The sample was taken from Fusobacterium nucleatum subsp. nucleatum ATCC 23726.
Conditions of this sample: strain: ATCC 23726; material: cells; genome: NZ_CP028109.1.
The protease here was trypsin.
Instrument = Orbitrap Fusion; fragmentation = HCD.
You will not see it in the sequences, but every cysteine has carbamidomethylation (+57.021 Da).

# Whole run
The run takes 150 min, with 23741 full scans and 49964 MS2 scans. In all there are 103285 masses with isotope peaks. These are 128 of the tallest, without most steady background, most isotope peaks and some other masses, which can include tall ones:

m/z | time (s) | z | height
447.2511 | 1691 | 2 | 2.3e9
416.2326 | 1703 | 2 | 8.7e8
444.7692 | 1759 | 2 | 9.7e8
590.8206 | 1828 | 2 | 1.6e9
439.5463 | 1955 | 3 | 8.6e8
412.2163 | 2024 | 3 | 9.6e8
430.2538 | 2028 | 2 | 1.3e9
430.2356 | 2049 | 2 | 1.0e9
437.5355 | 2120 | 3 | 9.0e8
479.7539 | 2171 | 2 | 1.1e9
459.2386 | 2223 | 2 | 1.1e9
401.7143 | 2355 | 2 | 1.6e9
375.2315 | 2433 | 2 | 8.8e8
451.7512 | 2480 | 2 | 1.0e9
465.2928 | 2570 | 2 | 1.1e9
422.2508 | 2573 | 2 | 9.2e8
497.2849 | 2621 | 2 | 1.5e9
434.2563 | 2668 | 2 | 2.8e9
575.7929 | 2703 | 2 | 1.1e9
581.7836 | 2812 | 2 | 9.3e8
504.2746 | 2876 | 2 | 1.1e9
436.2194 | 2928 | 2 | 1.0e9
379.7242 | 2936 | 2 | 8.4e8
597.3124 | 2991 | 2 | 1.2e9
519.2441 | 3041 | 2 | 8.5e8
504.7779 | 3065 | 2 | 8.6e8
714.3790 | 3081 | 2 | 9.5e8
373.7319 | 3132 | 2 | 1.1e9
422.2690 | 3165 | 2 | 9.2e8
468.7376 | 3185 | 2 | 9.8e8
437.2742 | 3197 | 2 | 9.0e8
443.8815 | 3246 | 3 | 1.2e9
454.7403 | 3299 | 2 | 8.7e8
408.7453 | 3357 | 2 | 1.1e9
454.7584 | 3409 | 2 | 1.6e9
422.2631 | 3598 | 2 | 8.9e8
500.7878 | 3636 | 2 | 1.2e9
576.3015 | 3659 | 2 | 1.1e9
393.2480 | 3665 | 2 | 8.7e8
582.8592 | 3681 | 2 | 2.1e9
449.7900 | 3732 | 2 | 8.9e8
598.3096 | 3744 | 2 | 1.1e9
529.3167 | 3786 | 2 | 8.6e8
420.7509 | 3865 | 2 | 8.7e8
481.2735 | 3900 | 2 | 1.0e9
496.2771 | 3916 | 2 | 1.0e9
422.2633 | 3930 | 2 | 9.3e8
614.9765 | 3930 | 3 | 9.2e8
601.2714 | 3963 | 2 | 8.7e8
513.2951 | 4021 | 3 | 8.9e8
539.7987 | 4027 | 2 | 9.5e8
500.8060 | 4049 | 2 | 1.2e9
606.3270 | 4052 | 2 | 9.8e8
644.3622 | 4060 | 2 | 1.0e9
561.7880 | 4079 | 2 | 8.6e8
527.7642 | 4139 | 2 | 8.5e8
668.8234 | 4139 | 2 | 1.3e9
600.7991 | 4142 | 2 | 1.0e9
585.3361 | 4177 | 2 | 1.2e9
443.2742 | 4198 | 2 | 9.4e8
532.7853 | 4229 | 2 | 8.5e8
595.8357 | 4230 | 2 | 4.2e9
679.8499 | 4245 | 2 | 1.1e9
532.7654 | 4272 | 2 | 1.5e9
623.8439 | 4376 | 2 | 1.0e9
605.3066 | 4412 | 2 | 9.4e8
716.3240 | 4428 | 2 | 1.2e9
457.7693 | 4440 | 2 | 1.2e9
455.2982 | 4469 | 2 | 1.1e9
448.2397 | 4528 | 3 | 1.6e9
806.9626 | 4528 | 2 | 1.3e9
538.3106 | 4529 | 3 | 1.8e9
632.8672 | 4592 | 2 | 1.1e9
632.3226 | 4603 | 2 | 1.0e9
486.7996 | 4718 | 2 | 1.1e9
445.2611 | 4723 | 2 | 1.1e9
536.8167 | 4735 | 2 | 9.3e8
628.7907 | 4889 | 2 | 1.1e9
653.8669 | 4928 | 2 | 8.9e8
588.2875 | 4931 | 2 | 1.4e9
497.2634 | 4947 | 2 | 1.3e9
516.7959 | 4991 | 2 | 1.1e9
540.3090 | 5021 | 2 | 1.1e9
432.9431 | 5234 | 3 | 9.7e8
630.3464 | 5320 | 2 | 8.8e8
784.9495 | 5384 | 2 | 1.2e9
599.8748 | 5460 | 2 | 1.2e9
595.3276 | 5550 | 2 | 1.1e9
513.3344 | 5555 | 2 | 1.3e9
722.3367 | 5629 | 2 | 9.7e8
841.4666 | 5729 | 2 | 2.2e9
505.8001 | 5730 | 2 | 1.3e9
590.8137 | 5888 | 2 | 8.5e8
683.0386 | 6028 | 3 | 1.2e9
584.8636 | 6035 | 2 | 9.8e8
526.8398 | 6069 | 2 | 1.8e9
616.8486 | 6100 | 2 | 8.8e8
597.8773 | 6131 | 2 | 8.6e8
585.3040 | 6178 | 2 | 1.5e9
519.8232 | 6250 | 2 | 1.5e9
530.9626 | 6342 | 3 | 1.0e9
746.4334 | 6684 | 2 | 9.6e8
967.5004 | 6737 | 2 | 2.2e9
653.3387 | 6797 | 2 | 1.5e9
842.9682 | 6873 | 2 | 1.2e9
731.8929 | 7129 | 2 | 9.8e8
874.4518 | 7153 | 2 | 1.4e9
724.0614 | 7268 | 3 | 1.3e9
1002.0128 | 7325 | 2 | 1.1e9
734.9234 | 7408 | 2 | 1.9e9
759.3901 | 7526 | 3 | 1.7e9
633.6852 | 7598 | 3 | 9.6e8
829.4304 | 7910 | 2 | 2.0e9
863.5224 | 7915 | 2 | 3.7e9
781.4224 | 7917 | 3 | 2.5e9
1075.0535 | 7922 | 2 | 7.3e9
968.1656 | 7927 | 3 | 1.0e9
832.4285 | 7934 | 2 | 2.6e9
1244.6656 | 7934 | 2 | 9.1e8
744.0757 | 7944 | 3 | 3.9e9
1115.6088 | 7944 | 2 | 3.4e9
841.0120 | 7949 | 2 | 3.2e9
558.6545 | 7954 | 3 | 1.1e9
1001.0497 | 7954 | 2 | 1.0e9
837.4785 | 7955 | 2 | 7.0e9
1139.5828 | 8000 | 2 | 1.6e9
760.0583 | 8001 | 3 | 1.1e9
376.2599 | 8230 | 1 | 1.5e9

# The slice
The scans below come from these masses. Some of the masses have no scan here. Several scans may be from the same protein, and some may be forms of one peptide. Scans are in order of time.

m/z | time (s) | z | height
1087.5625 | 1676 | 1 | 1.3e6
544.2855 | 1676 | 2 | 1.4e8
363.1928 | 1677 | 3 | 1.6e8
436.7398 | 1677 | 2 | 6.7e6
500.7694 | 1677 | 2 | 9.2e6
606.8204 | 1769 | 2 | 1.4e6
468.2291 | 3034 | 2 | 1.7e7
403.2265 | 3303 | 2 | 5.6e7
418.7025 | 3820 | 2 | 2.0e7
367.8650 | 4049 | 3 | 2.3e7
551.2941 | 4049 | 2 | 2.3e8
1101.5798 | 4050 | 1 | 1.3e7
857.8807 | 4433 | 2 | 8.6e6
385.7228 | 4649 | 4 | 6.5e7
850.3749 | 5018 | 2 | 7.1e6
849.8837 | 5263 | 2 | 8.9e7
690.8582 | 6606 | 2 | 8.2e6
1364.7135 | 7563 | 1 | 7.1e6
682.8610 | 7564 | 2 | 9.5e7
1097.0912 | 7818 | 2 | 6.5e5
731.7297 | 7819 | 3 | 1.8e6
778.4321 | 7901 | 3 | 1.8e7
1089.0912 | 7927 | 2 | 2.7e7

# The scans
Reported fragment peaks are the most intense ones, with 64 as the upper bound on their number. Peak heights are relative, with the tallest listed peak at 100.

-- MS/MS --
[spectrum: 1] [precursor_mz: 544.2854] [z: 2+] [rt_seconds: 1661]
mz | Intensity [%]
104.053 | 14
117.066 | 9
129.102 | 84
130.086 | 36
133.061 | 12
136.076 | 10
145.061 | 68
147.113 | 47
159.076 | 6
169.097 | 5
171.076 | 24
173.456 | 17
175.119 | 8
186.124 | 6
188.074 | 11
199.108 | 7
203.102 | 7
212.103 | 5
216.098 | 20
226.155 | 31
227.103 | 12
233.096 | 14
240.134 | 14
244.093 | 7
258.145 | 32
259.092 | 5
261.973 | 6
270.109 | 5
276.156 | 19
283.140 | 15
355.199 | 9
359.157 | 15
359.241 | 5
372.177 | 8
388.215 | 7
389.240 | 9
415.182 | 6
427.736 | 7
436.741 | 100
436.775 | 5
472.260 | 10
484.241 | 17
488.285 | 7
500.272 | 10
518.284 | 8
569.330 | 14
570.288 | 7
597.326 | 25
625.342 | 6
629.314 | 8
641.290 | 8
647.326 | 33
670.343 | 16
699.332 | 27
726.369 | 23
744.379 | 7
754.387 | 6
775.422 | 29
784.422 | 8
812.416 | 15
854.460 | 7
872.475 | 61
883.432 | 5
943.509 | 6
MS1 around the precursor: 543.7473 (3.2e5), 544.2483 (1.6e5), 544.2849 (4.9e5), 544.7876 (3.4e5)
Fragment ions: y1+ +K 147.113; y2+ +E 276.156; y3+ +I 389.240; y4+ +E 518.284; y5+ +E 647.326; y6+ +K 775.422; y6++ 388.215; y7+ +P 872.475; y7++ 436.741; y8+ +A 943.509; y8++ 472.260; b2+ +SG 145.061; b3+ +A 216.098; b6+ +PKE 570.288; b7+ +E 699.332; b8+ +I 812.416; y1-H2O+ 129.102; y1-NH3+ 130.086; y2-H2O+ 258.145; y4-H2O+ 500.272; y5-H2O+ 629.314; y7-H2O+ 854.460; y7-H2O++ 427.736; a2+ 117.066; a8+ 784.422; internal-AP 169.097; internal-PK 226.155; internal-EE 259.092; internal-PKE 355.199; internal-EEI 372.177; internal-PKEE 484.241; internal-PKEEI 597.326; internal-PKEEIE 726.369
Assignment: SGAPKEEIEK
Estimated confidence: 99%
Next best: n/a
From: Putative enoyl-[acyl-carrier-protein] reductase II (fabI, D5RC53)

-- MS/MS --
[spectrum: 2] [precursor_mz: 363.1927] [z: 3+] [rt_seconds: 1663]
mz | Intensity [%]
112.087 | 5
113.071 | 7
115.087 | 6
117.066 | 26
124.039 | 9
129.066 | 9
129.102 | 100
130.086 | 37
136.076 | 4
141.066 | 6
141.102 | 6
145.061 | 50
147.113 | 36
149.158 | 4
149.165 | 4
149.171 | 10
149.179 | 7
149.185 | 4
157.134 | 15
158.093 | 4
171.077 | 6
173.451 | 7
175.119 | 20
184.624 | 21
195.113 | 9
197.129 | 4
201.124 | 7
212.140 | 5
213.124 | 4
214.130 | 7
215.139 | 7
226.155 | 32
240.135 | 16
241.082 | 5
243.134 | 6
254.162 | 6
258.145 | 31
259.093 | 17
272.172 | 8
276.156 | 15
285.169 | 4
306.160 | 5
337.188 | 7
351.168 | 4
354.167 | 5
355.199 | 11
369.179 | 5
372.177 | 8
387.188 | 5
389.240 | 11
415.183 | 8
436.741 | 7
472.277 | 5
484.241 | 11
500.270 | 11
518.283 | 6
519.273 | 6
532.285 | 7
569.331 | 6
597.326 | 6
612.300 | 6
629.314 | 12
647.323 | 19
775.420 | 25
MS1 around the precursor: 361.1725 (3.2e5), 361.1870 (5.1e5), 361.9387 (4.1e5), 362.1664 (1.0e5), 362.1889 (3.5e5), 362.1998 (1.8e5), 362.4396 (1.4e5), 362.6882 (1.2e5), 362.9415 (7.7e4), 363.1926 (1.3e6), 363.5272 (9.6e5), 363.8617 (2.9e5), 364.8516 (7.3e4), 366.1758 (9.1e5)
Same neutral mass as scan 1, in a different charge state and at about the same time. The peaks in common include that scan's b2+, y1+, y2+, y3+, y4+, y5+, y6+ and y7++.
Fragment ions: y1+ +K 147.113; y2+ +E 276.156; y3+ +I 389.240; y4+ +E 518.283; y5+ +E 647.323; y6+ +K 775.420; y7++ +P 436.741; b2+ +SG 145.061; y1-H2O+ 129.102; y1-NH3+ 130.086; y2-H2O+ 258.145; y4-H2O+ 500.270; y5-H2O+ 629.314; a2+ 117.066; internal-PKE-H2O 337.188; internal-EEI-H2O 354.167; internal-PKE 355.199; internal-KEE-H2O 369.179; internal-EEI 372.177; internal-KEE 387.188; internal-PKEE 484.241; internal-PKEEI 597.326
Assignment: SGAPKEEIEK
Estimated confidence: 99%
Next best: n/a
From: Putative enoyl-[acyl-carrier-protein] reductase II (fabI, D5RC53)

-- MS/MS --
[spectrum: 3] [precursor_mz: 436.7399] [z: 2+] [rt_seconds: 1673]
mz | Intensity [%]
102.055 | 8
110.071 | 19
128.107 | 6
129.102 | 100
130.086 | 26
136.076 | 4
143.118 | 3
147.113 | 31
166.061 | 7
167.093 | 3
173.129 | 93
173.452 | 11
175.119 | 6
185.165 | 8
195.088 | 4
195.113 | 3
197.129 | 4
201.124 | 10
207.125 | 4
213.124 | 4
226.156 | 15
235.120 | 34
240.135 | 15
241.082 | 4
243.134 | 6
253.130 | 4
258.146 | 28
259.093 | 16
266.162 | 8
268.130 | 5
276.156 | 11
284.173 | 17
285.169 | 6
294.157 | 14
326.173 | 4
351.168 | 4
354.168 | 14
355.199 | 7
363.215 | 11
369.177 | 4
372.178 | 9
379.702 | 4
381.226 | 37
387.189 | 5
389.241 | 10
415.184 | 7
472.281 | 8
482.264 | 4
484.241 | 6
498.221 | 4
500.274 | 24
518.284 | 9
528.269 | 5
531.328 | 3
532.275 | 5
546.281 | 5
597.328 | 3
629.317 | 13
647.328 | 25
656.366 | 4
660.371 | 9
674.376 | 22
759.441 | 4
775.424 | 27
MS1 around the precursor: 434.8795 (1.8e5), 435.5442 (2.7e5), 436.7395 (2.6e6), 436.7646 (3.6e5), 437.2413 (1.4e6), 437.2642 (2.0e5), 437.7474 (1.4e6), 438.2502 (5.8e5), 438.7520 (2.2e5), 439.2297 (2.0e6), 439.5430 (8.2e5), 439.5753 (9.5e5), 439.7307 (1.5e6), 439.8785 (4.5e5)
Against scan 1, this peptide measures about 215.09 Da lighter. The two peak together, so the shorter may have broken off the longer in the ion source. The peaks in common include scan 1's y1+, y2+, y3+, y4+, y5+ and y6+. Moved by the same mass: that scan's b6+ to 355.199 (b3+ here), b7+ to 484.241 (b4+ here), b8+ to 597.328 (b5+ here).
Fragment ions: y1+ +K 147.113; y2+ +E 276.156; y3+ +I 389.241; y4+ +E 518.284; y5+ +E 647.328; y6+ +K 775.424; b2+ +PK 226.156; b3+ +E 355.199; b4+ +E 484.241; b5+ +I 597.328; y1-H2O+ 129.102; y1-NH3+ 130.086; y2-H2O+ 258.146; y4-H2O+ 500.274; y5-H2O+ 629.317; y6-NH3++ 379.702; internal-EEI-H2O 354.168; internal-KEE-H2O 369.177; internal-EEI 372.178; internal-KEE 387.189; Imm-E 102.055
Assignment: PKEEIEK
Estimated confidence: 99%
Next best: n/a
From: Putative enoyl-[acyl-carrier-protein] reductase II (fabI, D5RC53)

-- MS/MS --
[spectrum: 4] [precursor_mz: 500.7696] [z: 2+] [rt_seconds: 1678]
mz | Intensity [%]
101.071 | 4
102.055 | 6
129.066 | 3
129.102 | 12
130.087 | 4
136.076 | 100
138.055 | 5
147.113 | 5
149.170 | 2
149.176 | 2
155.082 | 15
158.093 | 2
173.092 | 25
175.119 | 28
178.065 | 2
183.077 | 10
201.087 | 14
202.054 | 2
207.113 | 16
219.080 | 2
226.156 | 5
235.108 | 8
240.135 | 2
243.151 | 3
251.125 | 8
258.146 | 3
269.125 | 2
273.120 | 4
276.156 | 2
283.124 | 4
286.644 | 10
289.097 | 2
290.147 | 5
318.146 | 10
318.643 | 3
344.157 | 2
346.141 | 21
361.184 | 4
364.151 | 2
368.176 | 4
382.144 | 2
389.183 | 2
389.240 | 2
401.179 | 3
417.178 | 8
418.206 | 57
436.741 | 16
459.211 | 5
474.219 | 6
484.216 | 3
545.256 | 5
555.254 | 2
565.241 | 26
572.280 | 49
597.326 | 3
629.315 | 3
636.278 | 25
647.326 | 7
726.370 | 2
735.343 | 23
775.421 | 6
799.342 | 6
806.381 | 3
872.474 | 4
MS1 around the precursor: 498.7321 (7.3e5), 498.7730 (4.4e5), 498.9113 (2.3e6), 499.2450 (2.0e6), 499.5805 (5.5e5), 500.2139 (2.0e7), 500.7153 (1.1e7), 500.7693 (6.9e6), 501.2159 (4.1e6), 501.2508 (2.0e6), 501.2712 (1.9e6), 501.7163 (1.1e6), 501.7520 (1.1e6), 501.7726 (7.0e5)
Relative to scan 1, this peptide measures about 87.03 Da lighter. The two peak together, so the shorter may have broken off the longer in the ion source. Recurring here: scan 1's y1+, y2+, y3+, y5+, y6+, y7+ and y7++. Moved by the same mass: that scan's b3+ to 129.066 (b2+ here).
Fragment ions: y1+ +K 147.113; y2+ +E 276.156; y3+ +I 389.240; y5+ +EE 647.326; y6+ +K 775.421; y7+ +P 872.474; y7++ 436.741; b2+ +GA 129.066; y1-H2O+ 129.102; y1-NH3+ 130.087; y2-H2O+ 258.146; y5-H2O+ 629.315; a2+ 101.071; Imm-E 102.055
Assignment: GAPKEEIEK
Estimated confidence: 90%
Next best: n/a
From: Putative enoyl-[acyl-carrier-protein] reductase II (fabI, D5RC53)

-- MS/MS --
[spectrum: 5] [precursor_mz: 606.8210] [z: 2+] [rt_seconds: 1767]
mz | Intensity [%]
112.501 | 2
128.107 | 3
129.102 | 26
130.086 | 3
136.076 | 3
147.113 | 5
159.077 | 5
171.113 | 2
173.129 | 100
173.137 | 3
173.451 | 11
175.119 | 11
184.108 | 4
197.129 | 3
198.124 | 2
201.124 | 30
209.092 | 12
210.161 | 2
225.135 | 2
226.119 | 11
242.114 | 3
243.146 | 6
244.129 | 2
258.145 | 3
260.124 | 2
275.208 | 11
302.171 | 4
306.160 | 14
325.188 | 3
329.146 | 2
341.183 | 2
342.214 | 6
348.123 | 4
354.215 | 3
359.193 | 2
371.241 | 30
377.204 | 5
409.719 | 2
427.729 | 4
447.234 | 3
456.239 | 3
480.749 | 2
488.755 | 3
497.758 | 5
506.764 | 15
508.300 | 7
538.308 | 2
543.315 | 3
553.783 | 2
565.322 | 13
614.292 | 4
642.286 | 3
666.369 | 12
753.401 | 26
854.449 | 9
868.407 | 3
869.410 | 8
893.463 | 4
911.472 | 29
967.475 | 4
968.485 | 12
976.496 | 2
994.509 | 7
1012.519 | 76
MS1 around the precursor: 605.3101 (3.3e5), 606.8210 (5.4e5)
Fragment ions: y1+ +R 175.119; y3+ +PV 371.241; y4+ +H 508.300; y5+ +G 565.322; y6+ +T 666.369; y7+ +S 753.401; y7++ 377.204; y8+ +T 854.449; y8++ 427.729; y9+ +G 911.472; y9++ 456.239; y10+ +T 1012.519; y10++ 506.764; b2+ +TV 201.124; b3+ +T 302.171; b4+ +G 359.193; y3-NH3+ 354.215; y9-H2O+ 893.463; y9-H2O++ 447.234; y10-H2O+ 994.509; y10-H2O++ 497.758; b4-H2O+ 341.183; a2+ 173.129; internal-TG 159.077; internal-PV 197.129; internal-TGT-H2O 242.114; internal-VTG 258.145; internal-TGT 260.124
Assignment: TVTGTSTGHPVR
Estimated confidence: 99%
Next best: n/a
From: Putative enoyl-[acyl-carrier-protein] reductase II (fabI, D5RC53)

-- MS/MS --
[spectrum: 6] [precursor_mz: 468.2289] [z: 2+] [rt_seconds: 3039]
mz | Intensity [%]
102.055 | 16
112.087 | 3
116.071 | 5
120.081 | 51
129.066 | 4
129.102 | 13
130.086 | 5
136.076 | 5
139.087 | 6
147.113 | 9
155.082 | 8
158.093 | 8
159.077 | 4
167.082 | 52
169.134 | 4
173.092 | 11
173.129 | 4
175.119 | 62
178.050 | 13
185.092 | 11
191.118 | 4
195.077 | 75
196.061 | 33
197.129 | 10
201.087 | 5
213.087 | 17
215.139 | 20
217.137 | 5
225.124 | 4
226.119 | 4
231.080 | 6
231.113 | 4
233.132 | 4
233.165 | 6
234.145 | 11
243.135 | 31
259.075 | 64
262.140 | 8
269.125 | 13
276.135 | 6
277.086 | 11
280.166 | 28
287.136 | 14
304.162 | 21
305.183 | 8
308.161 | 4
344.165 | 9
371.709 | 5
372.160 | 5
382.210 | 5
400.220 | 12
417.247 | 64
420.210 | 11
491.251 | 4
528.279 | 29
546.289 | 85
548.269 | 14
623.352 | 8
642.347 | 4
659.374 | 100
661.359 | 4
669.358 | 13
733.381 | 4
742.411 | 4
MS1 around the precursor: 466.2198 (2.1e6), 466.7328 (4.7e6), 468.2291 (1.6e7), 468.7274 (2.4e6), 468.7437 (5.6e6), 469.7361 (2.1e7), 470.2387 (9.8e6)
Fragment ions: y1+ +R 175.119; y2+ +E 304.162; y3+ +L 417.247; y4+ +E 546.289; y5+ +I 659.374; b2+ +EM(ox) 277.086; y1-NH3+ 158.093; y2-NH3+ 287.136; y3-NH3+ 400.220; y4-H2O+ 528.279; y5-NH3+ 642.347; y6-CH4SO+ 742.411; b2-CH4SO+ 213.087; b2-H2O+ 259.075; b3-H2O+ 372.160; a1+ 102.055; internal-IE-CO 215.139; internal-IE-H2O 225.124; internal-IE 243.135; Imm-R-NH3 112.087
Assignment: EM(ox)IELER
Estimated confidence: 99%
Next best: n/a
From: Putative enoyl-[acyl-carrier-protein] reductase II (fabI, D5RC53)

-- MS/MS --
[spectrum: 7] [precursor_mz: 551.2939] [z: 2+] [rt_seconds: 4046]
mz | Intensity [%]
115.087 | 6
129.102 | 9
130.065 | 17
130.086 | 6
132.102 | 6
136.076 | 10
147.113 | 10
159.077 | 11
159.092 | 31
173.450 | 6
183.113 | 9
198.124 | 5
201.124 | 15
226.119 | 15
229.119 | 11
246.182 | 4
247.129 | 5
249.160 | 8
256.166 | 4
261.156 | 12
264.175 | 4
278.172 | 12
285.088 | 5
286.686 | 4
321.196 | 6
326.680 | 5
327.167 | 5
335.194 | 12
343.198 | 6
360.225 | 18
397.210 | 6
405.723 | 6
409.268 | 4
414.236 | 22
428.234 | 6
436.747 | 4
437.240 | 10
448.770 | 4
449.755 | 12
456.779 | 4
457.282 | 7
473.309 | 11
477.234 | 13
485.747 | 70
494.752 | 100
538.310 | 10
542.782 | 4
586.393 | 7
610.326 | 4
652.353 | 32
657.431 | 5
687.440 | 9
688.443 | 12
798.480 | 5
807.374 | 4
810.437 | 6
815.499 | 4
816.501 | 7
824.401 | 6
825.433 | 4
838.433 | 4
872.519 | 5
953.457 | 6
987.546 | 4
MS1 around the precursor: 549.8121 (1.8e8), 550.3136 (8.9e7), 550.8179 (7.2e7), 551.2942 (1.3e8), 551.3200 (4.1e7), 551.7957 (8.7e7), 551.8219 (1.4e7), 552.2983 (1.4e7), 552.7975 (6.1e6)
Fragment ions: y1+ +I 132.102; y2+ +D 247.129; b4++ 278.172; b5++ +N 335.194; b6++ +W 428.234; b7++ +D 485.747; y2-H2O+ 229.119; b3-NH3+ 409.268; b4-NH3+ 538.310; b5-NH3+ 652.353; b5-NH3++ 326.680; b6-NH3+ 838.433; b7-NH3+ 953.457; b7-NH3++ 477.234; precursor-NH3++ 542.782; Imm-W 159.092
Assignment: RRLENWDI
Estimated confidence: 95%
Next best: n/a
From: Putative enoyl-[acyl-carrier-protein] reductase II (fabI, D5RC53)
Probable co-eluting peptide: LDGSAALLVNK, charge 2, m/z 550.82; its peaks: y1+ 147.113; y2+ 261.156; y3+ 360.225; y4+ 473.309; y5+ 586.393; y6+ 657.431; y8+ 815.499; y9+ 872.519; y10+ 987.546

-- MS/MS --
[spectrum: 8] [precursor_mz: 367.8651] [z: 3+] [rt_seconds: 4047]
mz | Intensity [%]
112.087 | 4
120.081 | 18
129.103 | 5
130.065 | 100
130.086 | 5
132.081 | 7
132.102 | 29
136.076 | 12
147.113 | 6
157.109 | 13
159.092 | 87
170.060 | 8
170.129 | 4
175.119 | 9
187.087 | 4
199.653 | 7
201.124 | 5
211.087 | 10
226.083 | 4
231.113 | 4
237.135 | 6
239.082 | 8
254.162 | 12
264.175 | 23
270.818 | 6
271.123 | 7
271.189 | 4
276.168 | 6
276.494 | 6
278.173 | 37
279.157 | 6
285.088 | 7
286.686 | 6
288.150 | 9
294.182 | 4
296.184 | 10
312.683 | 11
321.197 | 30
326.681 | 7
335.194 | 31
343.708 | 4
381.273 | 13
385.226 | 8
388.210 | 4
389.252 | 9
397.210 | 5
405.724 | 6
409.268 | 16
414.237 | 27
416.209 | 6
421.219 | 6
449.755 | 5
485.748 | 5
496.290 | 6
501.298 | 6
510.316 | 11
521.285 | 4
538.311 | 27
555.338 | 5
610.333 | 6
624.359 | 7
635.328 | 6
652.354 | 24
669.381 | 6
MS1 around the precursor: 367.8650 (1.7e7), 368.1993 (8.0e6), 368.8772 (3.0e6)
Same neutral mass as scan 7, in a different charge state and at about the same time. Shared peaks include scan 7's b4++, b5++, b7++ and y1+.
Fragment ions: y1+ +I 132.102; b2++ +RR 157.109; b4+ +LE 555.338; b4++ 278.173; b5+ +N 669.381; b5++ 335.194; b7++ +WD 485.748; b2-NH3+ 296.184; b3-NH3+ 409.268; b4-NH3+ 538.311; b5-NH3+ 652.354; b5-NH3++ 326.681; Imm-R-NH3 112.087; Imm-W 159.092
Assignment: RRLENWDI
Estimated confidence: 98%
Next best: n/a
From: Putative enoyl-[acyl-carrier-protein] reductase II (fabI, D5RC53)

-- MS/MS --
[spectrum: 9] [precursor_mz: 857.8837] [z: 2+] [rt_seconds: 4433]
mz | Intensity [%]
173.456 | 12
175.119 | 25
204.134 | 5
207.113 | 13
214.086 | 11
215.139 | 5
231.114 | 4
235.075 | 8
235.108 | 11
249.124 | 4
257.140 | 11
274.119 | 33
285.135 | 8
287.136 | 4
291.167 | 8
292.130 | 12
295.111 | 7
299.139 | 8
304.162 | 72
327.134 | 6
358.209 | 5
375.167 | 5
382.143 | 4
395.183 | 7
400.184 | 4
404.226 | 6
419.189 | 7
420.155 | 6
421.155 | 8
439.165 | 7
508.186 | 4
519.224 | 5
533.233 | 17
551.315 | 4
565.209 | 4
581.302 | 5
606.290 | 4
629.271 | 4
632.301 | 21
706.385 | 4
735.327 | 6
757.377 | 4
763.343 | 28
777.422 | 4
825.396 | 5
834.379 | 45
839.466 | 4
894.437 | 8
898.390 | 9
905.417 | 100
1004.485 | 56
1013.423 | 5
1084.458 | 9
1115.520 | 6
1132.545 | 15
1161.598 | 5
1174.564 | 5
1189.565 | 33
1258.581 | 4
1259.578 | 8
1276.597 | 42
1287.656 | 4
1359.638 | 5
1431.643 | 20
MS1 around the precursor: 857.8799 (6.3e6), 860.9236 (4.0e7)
Fragment ions: y1+ +R 175.119; y2+ +E 304.162; y3+ +D 419.189; y4+ +N 533.233; y5+ +V 632.301; y6+ +M 763.343; y7+ +A 834.379; y8+ +A 905.417; y9+ +V 1004.485; y10+ +Q 1132.545; y11+ +G 1189.565; y12+ +S 1276.597; b3+ +GSF 292.130; b4+ +M(ox) 439.165; y2-NH3+ 287.136; y10-NH3+ 1115.520; y12-H2O+ 1258.581; y12-NH3+ 1259.578; y13-CH4SO+ 1359.638; b3-H2O+ 274.119; b4-CH4SO+ 375.167; b4-H2O+ 421.155; b5-H2O+ 508.186; b6-CH4SO+ 519.224; b6-H2O+ 565.209; internal-SF-CO 207.113; internal-M(ox)S 235.075; internal-SF 235.108; internal-FM(ox) 295.111; internal-SFM(ox) 382.143; internal-M(ox)SGQ 420.155
Assignment: GSFM(ox)SGQVAAMVNDER
Estimated confidence: 99%
Next best: n/a
From: Putative enoyl-[acyl-carrier-protein] reductase II (fabI, D5RC53)

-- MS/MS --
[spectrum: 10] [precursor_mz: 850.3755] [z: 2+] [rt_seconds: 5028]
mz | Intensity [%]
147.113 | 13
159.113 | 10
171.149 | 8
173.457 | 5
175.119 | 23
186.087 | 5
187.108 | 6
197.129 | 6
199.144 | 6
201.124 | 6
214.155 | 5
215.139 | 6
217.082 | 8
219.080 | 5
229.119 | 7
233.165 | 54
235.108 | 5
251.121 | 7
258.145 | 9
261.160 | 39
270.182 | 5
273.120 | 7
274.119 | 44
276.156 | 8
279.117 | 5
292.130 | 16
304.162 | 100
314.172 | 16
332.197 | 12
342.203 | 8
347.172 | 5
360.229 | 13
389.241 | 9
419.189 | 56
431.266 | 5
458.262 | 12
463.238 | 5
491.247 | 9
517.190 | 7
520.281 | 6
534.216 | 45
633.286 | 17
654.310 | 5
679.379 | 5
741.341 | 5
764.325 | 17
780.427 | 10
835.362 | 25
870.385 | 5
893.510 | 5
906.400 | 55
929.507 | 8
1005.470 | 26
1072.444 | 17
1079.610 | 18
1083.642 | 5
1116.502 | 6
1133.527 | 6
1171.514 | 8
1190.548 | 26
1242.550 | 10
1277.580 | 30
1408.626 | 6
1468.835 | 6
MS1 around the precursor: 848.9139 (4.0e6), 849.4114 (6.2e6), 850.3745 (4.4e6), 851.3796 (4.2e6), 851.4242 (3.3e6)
Against scan 9, the neutral mass is about 15.02 Da lighter. Shared peaks include that scan's b3+, y1+, y2+ and y3+.
Fragment ions: y1+ +R 175.119; y2+ +E 304.162; y3+ +D 419.189; y4+ +N(deam) 534.216; y5+ +V 633.286; y6+ +M 764.325; y7+ +A 835.362; y8+ +A 906.400; y9+ +V 1005.470; y10+ +Q 1133.527; y11+ +G 1190.548; y12+ +S 1277.580; y13+ +M 1408.626; b3+ +GSF 292.130; y4-NH3+ 517.190; y10-NH3+ 1116.502; b3-H2O+ 274.119; internal-GQ 186.087; internal-MS 219.080; internal-SF 235.108; internal-FM-CO 251.121; internal-SGQ 273.120; internal-FM 279.117
Assignment: GSFMSGQVAAMVN(deam)DER
Estimated confidence: 99%
Next best: n/a
From: Putative enoyl-[acyl-carrier-protein] reductase II (fabI, D5RC53)

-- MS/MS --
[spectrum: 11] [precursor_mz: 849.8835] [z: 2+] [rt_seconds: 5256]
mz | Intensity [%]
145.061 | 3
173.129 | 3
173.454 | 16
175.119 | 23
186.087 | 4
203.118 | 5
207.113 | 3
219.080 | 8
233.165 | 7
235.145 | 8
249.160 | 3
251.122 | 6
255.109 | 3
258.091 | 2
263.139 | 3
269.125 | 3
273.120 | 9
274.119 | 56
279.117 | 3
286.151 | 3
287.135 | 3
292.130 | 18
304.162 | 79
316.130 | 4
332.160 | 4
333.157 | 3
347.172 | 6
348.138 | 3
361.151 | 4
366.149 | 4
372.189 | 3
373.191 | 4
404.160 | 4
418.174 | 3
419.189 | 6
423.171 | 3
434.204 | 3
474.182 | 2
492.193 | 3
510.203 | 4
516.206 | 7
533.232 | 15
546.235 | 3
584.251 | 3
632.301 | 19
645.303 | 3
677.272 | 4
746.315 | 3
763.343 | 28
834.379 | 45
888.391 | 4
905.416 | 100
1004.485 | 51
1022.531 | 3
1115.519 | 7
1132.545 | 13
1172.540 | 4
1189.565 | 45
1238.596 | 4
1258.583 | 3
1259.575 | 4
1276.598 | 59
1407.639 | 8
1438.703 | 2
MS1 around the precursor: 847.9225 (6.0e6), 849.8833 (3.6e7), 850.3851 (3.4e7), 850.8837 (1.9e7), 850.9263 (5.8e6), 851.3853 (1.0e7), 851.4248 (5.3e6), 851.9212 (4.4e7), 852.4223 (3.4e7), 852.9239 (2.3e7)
Against scan 10, this peptide measures about 0.98 Da lighter. Recurring here: that scan's b3+, y1+, y2+ and y3+. Shifted by that mass: that scan's y4+ to 533.232, y5+ to 632.301, y6+ to 763.343, y7+ to 834.379, y8+ to 905.416.
Fragment ions: y1+ +R 175.119; y2+ +E 304.162; y3+ +D 419.189; y4+ +N 533.232; y5+ +V 632.301; y6+ +M 763.343; y7+ +A 834.379; y8+ +A 905.416; y9+ +V 1004.485; y10+ +Q 1132.545; y11+ +G 1189.565; y12+ +S 1276.598; y13+ +M 1407.639; b2+ +GS 145.061; b3+ +F 292.130; b4+ +M 423.171; b5+ +S 510.203; y2-H2O+ 286.151; y2-NH3+ 287.135; y4-NH3+ 516.206; y6-NH3+ 746.315; y8-NH3+ 888.391; y10-NH3+ 1115.519; y11-NH3+ 1172.540; y12-H2O+ 1258.583; y12-NH3+ 1259.575; b3-H2O+ 274.119; b5-H2O+ 492.193; b7-H2O+ 677.272; internal-GQ 186.087; internal-MS 219.080; internal-FM-CO 251.122; internal-SGQ-H2O 255.109; internal-SGQ 273.120; internal-FM 279.117; internal-SFM-H2O 348.138; internal-SFM 366.149; internal-SGQV 372.189; internal-VAAM 373.191; internal-MSGQ 404.160
Assignment: GSFMSGQVAAMVNDER
Estimated confidence: 99%
Next best: n/a
From: Putative enoyl-[acyl-carrier-protein] reductase II (fabI, D5RC53)

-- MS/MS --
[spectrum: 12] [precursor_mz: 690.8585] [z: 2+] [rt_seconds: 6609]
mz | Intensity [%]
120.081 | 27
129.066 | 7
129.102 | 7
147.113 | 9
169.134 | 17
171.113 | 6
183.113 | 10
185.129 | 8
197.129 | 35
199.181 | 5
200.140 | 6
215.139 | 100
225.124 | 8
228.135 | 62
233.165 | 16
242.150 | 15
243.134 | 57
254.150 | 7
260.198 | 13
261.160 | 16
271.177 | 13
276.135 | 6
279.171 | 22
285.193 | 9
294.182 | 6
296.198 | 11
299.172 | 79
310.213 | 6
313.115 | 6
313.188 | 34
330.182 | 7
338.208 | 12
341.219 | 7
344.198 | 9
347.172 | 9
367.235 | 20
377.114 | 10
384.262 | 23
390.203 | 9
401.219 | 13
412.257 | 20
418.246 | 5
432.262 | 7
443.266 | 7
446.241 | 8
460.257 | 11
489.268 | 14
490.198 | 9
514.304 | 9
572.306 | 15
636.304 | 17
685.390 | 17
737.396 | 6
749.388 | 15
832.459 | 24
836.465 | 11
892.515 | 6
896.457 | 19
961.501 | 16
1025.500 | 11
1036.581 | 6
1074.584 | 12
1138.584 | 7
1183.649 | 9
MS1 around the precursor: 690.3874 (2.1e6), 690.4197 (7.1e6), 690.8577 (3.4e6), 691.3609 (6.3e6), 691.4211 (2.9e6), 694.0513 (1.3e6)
Fragment ions: y1+ +K 147.113; y2+ +L 260.198; y4+ +ND 489.268; y5+ +M(ox) 636.304; y6+ +L 749.388; y7+ +F 896.457; y8+ +E 1025.500; y9+ +L 1138.584; b2+ +EI 243.134; y1-H2O+ 129.102; y5-CH4SO+ 572.306; y6-CH4SO+ 685.390; y7-CH4SO+ 832.459; y8-CH4SO+ 961.501; y9-CH4SO+ 1074.584; b2-H2O+ 225.124; b3-H2O+ 338.208; a2+ 215.139; internal-M(ox)ND 377.114; internal-LEF 390.203; internal-LM(ox)ND 490.198; Imm-F 120.081
Assignment: EILEFLM(ox)NDLK
Estimated confidence: 99%
Next best: n/a
From: Putative enoyl-[acyl-carrier-protein] reductase II (fabI, D5RC53)

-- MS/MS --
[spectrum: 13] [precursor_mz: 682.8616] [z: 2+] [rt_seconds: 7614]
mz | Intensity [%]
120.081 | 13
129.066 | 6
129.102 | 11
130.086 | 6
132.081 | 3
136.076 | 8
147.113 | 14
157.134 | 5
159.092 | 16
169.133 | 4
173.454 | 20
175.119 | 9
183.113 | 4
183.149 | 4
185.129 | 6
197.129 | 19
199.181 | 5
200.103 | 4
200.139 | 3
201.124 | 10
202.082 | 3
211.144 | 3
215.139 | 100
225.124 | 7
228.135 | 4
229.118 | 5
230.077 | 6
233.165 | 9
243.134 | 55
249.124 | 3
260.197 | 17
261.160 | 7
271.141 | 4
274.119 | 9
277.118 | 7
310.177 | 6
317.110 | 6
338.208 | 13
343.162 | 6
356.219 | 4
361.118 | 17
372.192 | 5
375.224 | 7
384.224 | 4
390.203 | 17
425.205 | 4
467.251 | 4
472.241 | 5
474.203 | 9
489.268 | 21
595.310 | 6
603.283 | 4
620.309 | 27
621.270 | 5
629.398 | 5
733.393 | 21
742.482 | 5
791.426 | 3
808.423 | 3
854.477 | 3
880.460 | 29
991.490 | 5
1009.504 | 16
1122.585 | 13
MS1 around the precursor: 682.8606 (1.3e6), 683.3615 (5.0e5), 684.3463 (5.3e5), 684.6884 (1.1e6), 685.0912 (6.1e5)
Against scan 12, this peptide measures about 15.99 Da lighter. Shared peaks include that scan's b2+, y1+, y2+ and y4+. Shifted by that mass: that scan's y5+ to 620.309, y6+ to 733.393, y7+ to 880.460, y8+ to 1009.504, y9+ to 1122.585.
Fragment ions: y1+ +K 147.113; y2+ +L 260.197; y3+ +D 375.224; y4+ +N 489.268; y5+ +M 620.309; y6+ +L 733.393; y7+ +F 880.460; y8+ +E 1009.504; y9+ +L 1122.585; b2+ +EI 243.134; b3+ +L 356.219; y1-H2O+ 129.102; y1-NH3+ 130.086; y4-NH3+ 472.241; y5-NH3+ 603.283; y8-H2O+ 991.490; b2-H2O+ 225.124; b3-H2O+ 338.208; b4-H2O+ 467.251; a2+ 215.139; internal-DL-CO 201.124; internal-ND-CO 202.082; internal-DL 229.118; internal-ND 230.077; internal-FL-CO 233.165; internal-EF-CO 249.124; internal-FL 261.160; internal-EF 277.118; internal-NDL 343.162; internal-MND 361.118; internal-LEF-H2O 372.192; internal-LEF 390.203; internal-LMND 474.203; Imm-F 120.081
Assignment: EILEFLMNDLK
Estimated confidence: 99%
Next best: n/a
From: Putative enoyl-[acyl-carrier-protein] reductase II (fabI, D5RC53)

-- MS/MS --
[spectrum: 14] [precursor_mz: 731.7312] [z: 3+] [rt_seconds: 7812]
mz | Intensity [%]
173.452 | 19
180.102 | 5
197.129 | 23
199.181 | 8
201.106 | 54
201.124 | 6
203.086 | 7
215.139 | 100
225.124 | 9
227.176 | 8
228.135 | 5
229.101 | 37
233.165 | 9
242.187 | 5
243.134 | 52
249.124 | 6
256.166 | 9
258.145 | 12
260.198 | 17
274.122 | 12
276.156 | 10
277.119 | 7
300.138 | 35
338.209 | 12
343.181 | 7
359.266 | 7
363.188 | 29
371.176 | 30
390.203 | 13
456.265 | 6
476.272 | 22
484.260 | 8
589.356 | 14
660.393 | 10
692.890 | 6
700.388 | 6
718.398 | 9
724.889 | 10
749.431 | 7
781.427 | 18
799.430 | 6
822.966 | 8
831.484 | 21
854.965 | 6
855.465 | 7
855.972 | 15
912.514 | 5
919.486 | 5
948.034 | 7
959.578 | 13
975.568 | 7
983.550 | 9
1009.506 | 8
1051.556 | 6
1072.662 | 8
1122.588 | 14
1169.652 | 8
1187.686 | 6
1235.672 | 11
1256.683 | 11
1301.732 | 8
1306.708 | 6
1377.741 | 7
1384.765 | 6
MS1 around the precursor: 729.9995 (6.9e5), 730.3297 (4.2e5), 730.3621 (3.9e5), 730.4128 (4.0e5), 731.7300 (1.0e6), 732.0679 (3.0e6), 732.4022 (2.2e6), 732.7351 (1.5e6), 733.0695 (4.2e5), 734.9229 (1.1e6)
Against scan 12, this peptide measures about 812.47 Da heavier. Recurring here: that scan's b2+ and y2+. Moved by the same mass: scan 12's y1+ to 959.578 (y8+ here), y4+ to 1301.732 (y11+ here).
Fragment ions: y2+ +LK 260.198; y3+ +V 359.266; y5+ +TE 589.356; y6+ +E 718.398; y7+ +L 831.484; y8+ +K 959.578; y9+ +L 1072.662; y10+ +D 1187.686; y11+ +N 1301.732; y12++ +M(ox) 724.889; y13++ +L 781.427; y14++ +F 854.965; y15++ +E 919.486; b2+ +EI 243.134; y2-H2O+ 242.187; y6-H2O+ 700.388; y12-CH4SO+ 1384.765; y12-CH4SO++ 692.890; y13-CH4SO++ 749.431; y14-CH4SO++ 822.966; b2-H2O+ 225.124; b3-H2O+ 338.209; a2+ 215.139; internal-LEF 390.203; y14++ 13C 855.465; y14++ 13C2 855.972
Assignment: EILEFLM(ox)NDLKLETEVLK
Estimated confidence: 99%
Next best: n/a
From: Putative enoyl-[acyl-carrier-protein] reductase II (fabI, D5RC53)

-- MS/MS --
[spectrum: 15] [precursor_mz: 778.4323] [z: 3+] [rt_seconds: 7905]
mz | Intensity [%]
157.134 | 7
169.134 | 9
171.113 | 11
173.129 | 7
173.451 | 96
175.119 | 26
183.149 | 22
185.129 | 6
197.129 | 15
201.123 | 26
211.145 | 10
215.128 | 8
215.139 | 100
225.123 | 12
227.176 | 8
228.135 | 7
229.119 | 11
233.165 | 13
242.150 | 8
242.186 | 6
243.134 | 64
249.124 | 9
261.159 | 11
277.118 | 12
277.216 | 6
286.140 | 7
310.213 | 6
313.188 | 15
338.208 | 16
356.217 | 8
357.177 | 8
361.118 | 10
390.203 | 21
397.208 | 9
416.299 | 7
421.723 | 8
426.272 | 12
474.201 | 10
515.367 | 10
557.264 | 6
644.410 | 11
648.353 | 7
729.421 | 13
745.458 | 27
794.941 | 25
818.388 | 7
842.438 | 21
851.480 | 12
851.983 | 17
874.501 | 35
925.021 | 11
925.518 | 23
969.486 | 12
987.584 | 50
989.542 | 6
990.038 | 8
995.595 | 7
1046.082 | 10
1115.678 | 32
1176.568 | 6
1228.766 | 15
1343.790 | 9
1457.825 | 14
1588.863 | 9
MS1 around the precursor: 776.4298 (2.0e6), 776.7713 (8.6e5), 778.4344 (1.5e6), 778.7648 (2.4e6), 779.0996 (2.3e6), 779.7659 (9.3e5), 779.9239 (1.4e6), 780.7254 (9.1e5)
Relative to scan 13, the neutral mass is about 968.57 Da heavier. Recurring here: that scan's b2+ and b3+. Shifted by that mass: that scan's y1+ to 1115.678 (y9+ here), y2+ to 1228.766 (y10+ here), y3+ to 1343.790 (y11+ here), y4+ to 1457.825 (y12+ here), y5+ to 1588.863 (y13+ here).
Fragment ions: y1+ +R 175.119; y3+ +LK 416.299; y4+ +V 515.367; y5+ +E 644.410; y6+ +T 745.458; y7+ +E 874.501; y8+ +L 987.584; y9+ +K 1115.678; y10+ +L 1228.766; y11+ +D 1343.790; y12+ +N 1457.825; y12++ 729.421; y13+ +M 1588.863; y13++ 794.941; y14++ +L 851.480; y15++ +F 925.021; y16++ +E 989.542; y17++ +L 1046.082; b2+ +EI 243.134; b3+ +L 356.217; b2-H2O+ 225.123; b3-H2O+ 338.208; a2+ 215.139; internal-DL-CO 201.123; internal-IL 227.176; internal-DL 229.119; internal-FL-CO 233.165; internal-LK 242.186; internal-EF-CO 249.124; internal-FL 261.159; internal-EF 277.118; internal-MND 361.118; internal-LEF 390.203; internal-LMND 474.201; y14++ 13C 851.983; y15++ 13C 925.518; y16++ 13C 990.038
Assignment: EILEFLMNDLKLETEVLKR
Estimated confidence: 99%
Next best: n/a
From: Putative enoyl-[acyl-carrier-protein] reductase II (fabI, D5RC53)

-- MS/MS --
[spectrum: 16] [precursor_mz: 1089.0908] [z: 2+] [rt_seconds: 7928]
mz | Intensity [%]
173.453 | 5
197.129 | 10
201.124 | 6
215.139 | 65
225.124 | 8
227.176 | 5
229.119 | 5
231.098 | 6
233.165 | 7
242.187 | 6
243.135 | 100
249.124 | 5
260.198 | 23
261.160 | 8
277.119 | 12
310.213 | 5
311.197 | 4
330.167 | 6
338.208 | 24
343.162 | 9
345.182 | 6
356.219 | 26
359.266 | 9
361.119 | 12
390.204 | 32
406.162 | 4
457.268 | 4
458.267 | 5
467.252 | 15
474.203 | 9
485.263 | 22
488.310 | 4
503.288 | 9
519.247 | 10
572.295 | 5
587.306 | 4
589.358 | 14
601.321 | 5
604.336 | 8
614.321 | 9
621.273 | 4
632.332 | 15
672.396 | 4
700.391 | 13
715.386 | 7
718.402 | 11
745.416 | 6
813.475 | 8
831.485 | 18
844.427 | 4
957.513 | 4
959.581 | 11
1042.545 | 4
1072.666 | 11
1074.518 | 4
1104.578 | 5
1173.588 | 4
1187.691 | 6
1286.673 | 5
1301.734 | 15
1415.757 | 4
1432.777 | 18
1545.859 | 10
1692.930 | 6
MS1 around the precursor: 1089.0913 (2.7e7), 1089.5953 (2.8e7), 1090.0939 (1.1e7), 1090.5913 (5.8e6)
Relative to scan 14, this peptide measures about 16.00 Da lighter. The peaks in common include that scan's y3+, y5+, y6+, y7+, y8+, y9+, y10+ and y11+.
Fragment ions: y2+ +LK 260.198; y3+ +V 359.266; y4+ +E 488.310; y5+ +T 589.358; y6+ +E 718.402; y7+ +L 831.485; y8+ +K 959.581; y9+ +L 1072.666; y10+ +D 1187.691; y11+ +N 1301.734; y12+ +M 1432.777; y13+ +L 1545.859; y14+ +F 1692.930; b2+ +EI 243.135; b3+ +L 356.219; b4+ +E 485.263; b5+ +F 632.332; b6+ +L 745.416; y2-H2O+ 242.187; y6-H2O+ 700.391; y7-H2O+ 813.475; y12-NH3+ 1415.757; b2-H2O+ 225.124; b3-H2O+ 338.208; b4-H2O+ 467.252; b5-H2O+ 614.321; a2+ 215.139; a4+ 457.268; a5+ 604.336; internal-DL-CO 201.124; internal-IL 227.176; internal-DL 229.119; internal-ET 231.098; internal-FL-CO 233.165; internal-EF-CO 249.124; internal-FL 261.160; internal-EF 277.119; internal-TEV 330.167; internal-NDL 343.162; internal-MND 361.119; internal-LEF 390.204; internal-LMND 474.203; internal-ILEF 503.288
Assignment: EILEFLMNDLKLETEVLK
Estimated confidence: 99%
Next best: n/a
From: Putative enoyl-[acyl-carrier-protein] reductase II (fabI, D5RC53)

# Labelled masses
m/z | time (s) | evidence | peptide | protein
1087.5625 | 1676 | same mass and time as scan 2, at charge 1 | SGAPKEEIEK | fabI
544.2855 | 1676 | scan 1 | SGAPKEEIEK | fabI
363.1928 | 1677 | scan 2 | SGAPKEEIEK | fabI
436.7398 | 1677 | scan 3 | PKEEIEK | fabI
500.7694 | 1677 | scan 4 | GAPKEEIEK | fabI
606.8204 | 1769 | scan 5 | TVTGTSTGHPVR | fabI
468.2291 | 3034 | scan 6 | EM(ox)IELER | fabI
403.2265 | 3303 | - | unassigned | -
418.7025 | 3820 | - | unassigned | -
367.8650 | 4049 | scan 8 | RRLENWDI | fabI
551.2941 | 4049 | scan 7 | RRLENWDI | fabI
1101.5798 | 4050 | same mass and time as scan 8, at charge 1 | RRLENWDI | fabI
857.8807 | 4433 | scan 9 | GSFM(ox)SGQVAAMVNDER | fabI
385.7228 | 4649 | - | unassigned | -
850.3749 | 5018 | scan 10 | GSFMSGQVAAMVN(deam)DER | fabI
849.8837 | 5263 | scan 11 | GSFMSGQVAAMVNDER | fabI
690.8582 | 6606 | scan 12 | EILEFLM(ox)NDLK | fabI
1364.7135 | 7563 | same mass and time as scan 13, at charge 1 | EILEFLMNDLK | fabI
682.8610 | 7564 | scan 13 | EILEFLMNDLK | fabI
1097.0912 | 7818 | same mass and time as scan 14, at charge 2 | EILEFLM(ox)NDLKLETEVLK | fabI
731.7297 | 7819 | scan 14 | EILEFLM(ox)NDLKLETEVLK | fabI
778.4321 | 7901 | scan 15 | EILEFLMNDLKLETEVLKR | fabI
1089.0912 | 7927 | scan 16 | EILEFLMNDLKLETEVLK | fabI

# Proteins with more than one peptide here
- Scans 1, 2, 3, 4, 5, 6, 7, 8, 9, 10, 11, 12, 13, 14, 15 and 16: 10 peptides of Putative enoyl-[acyl-carrier-protein] reductase II (fabI, D5RC53). These scans cover residues 220-231, 240-256, 274-289 and 293-318 of its 318 residues.